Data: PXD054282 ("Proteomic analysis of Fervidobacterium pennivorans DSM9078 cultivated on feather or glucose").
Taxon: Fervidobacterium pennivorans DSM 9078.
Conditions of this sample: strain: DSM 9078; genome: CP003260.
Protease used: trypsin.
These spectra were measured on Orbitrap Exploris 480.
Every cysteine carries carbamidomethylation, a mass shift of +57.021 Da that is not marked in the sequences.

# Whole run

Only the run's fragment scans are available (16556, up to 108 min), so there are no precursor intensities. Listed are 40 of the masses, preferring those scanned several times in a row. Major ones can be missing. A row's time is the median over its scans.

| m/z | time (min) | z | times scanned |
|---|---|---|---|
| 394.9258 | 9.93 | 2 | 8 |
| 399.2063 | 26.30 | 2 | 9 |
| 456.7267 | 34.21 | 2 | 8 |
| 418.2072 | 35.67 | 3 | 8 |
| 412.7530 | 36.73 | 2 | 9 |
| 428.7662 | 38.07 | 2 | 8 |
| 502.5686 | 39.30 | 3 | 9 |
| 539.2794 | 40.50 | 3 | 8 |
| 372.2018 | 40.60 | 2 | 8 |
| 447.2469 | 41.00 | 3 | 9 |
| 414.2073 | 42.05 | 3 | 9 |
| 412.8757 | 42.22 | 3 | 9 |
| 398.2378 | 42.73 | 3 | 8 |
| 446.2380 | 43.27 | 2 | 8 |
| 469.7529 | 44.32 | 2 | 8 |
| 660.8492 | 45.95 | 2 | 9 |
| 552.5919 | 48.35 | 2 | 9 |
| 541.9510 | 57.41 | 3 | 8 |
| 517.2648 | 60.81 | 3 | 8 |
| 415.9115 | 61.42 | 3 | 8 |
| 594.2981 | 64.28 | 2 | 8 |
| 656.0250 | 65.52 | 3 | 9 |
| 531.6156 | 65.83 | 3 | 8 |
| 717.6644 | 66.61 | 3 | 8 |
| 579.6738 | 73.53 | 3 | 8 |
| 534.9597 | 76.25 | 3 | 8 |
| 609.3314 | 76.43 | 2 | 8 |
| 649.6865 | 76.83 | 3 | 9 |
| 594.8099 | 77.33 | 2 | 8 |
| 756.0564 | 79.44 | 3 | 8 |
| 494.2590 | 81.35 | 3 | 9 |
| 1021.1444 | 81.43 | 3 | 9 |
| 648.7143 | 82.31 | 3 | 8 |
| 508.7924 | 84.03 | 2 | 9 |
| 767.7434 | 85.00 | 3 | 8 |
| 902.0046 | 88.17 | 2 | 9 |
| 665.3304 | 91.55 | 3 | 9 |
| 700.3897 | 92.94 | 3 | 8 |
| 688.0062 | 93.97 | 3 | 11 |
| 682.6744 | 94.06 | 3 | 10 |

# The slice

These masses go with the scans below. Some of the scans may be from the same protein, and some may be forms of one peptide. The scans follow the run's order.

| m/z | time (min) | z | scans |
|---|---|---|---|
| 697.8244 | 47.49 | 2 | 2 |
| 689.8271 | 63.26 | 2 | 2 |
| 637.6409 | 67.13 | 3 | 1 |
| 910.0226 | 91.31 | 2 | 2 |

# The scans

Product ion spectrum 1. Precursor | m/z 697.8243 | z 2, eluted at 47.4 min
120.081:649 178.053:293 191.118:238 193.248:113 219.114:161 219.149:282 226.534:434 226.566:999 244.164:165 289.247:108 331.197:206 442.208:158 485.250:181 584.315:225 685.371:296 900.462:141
Peptide: FAEM[+15.9949]TNPWASPK
Estimated probability: 90%
Ions assigned: [(244.164, "y2 +PK"), (331.197, "y3 +S"), (685.371, "y6 +PWA"), (900.462, "y8 +TN"), (219.114, "b2 +FA"), (191.118, "a2"), (442.208, "int. PWAS"), (120.081, "immonium F")]

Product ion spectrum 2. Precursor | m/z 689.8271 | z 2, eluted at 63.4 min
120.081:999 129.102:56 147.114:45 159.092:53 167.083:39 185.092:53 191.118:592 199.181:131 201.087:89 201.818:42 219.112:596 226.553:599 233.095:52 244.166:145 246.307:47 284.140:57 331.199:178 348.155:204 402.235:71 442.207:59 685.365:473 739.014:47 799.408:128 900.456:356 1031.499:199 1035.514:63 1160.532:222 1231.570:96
Against scan 1, the neutral mass is about 15.99 Da lighter. Shared peaks include that scan's b2, y2, y3, y6 and y8.
Peptide: FAEMTNPWASPK
Estimated probability: 99%
Ions assigned: [(147.114, "y1 +K"), (244.166, "y2 +P"), (331.199, "y3 +S"), (402.235, "y4 +A"), (685.365, "y6 +PW"), (799.408, "y7 +N"), (900.456, "y8 +T"), (1031.499, "y9 +M"), (1160.532, "y10 +E"), (1231.570, "y11 +A"), (219.112, "b2 +FA"), (348.155, "b3 +E"), (129.102, "y1-H2O"), (191.118, "a2"), (167.083, "int. SP-H2O"), (185.092, "int. SP"), (201.087, "int. AE"), (233.095, "int. MT"), (284.140, "int. PW"), (442.207, "int. PWAS"), (120.081, "immonium F"), (159.092, "immonium W")]

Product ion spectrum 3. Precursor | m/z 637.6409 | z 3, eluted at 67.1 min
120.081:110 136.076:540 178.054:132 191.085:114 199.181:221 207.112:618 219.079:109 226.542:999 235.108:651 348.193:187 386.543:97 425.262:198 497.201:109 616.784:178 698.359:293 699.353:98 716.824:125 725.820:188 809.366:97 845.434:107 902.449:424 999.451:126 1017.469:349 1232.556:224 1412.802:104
Peptide: AYILSMSQDGFGTDHIR
Estimated probability: 99%
Ions assigned: [(425.262, "y3 +HIR"), (698.359, "y6 +GTD"), (845.434, "y7 +F"), (902.449, "y8 +G"), (1017.469, "y9 +D"), (1232.556, "y11 +SQ"), (616.784, "y11^2+"), (725.820, "y13^2+ +SM"), (235.108, "b2 +AY"), (348.193, "b3 +I"), (999.451, "y9-H2O"), (716.824, "y13-H2O^2+"), (207.112, "a2"), (191.085, "int. SM-CO"), (219.079, "int. SM"), (120.081, "immonium F"), (136.076, "immonium Y")]

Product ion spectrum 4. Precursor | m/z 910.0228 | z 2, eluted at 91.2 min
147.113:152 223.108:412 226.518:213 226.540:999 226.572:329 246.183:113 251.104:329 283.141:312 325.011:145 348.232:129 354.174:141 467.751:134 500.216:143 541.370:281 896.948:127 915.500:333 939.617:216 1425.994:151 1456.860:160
Peptide: SYIPGQAYATLIPVVVK
Estimated probability: 90%
Ions assigned: [(147.113, "y1 +K"), (246.183, "y2 +V"), (541.370, "y5 +PVV"), (939.617, "y9"), (251.104, "b2 +SY"), (223.108, "a2"), (283.141, "int. PGQ")]

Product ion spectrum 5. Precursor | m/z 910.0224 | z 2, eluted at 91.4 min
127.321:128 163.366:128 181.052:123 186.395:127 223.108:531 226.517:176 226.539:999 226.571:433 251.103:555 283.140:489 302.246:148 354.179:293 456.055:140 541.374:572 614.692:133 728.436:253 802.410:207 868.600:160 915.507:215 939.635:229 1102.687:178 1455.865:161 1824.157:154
The same precursor as scan 4 and at about the same time. Recurring here: that scan's b2, y5 and y9.
Peptide: SYIPGQAYATLIPVVVK
Estimated probability: 90%
Ions assigned: [(541.374, "y5"), (868.600, "y8 +TLI"), (939.635, "y9 +A"), (1102.687, "y10 +Y"), (1455.865, "y14"), (728.436, "y14^2+"), (251.103, "b2 +SY"), (223.108, "a2"), (283.140, "int. PGQ"), (354.179, "int. PGQA")]

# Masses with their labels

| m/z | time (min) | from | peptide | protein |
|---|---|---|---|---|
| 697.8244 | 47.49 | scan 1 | FAEM[+15.9949]TNPWASPK | CBM20 domain-containing protein (H9UE92) |
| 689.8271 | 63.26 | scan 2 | FAEMTNPWASPK | CBM20 domain-containing protein (H9UE92) |
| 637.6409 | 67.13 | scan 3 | AYILSMSQDGFGTDHIR | CBM20 domain-containing protein (H9UE92) |
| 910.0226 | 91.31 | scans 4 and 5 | SYIPGQAYATLIPVVVK | CBM20 domain-containing protein (H9UE92) |

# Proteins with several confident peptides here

- Scans 1, 2, 3, 4 and 5: 3 peptides of CBM20 domain-containing protein (Ferpe_1782, H9UE92). These scans cover residues 489-500, 590-606 and 648-664 of its 664 residues.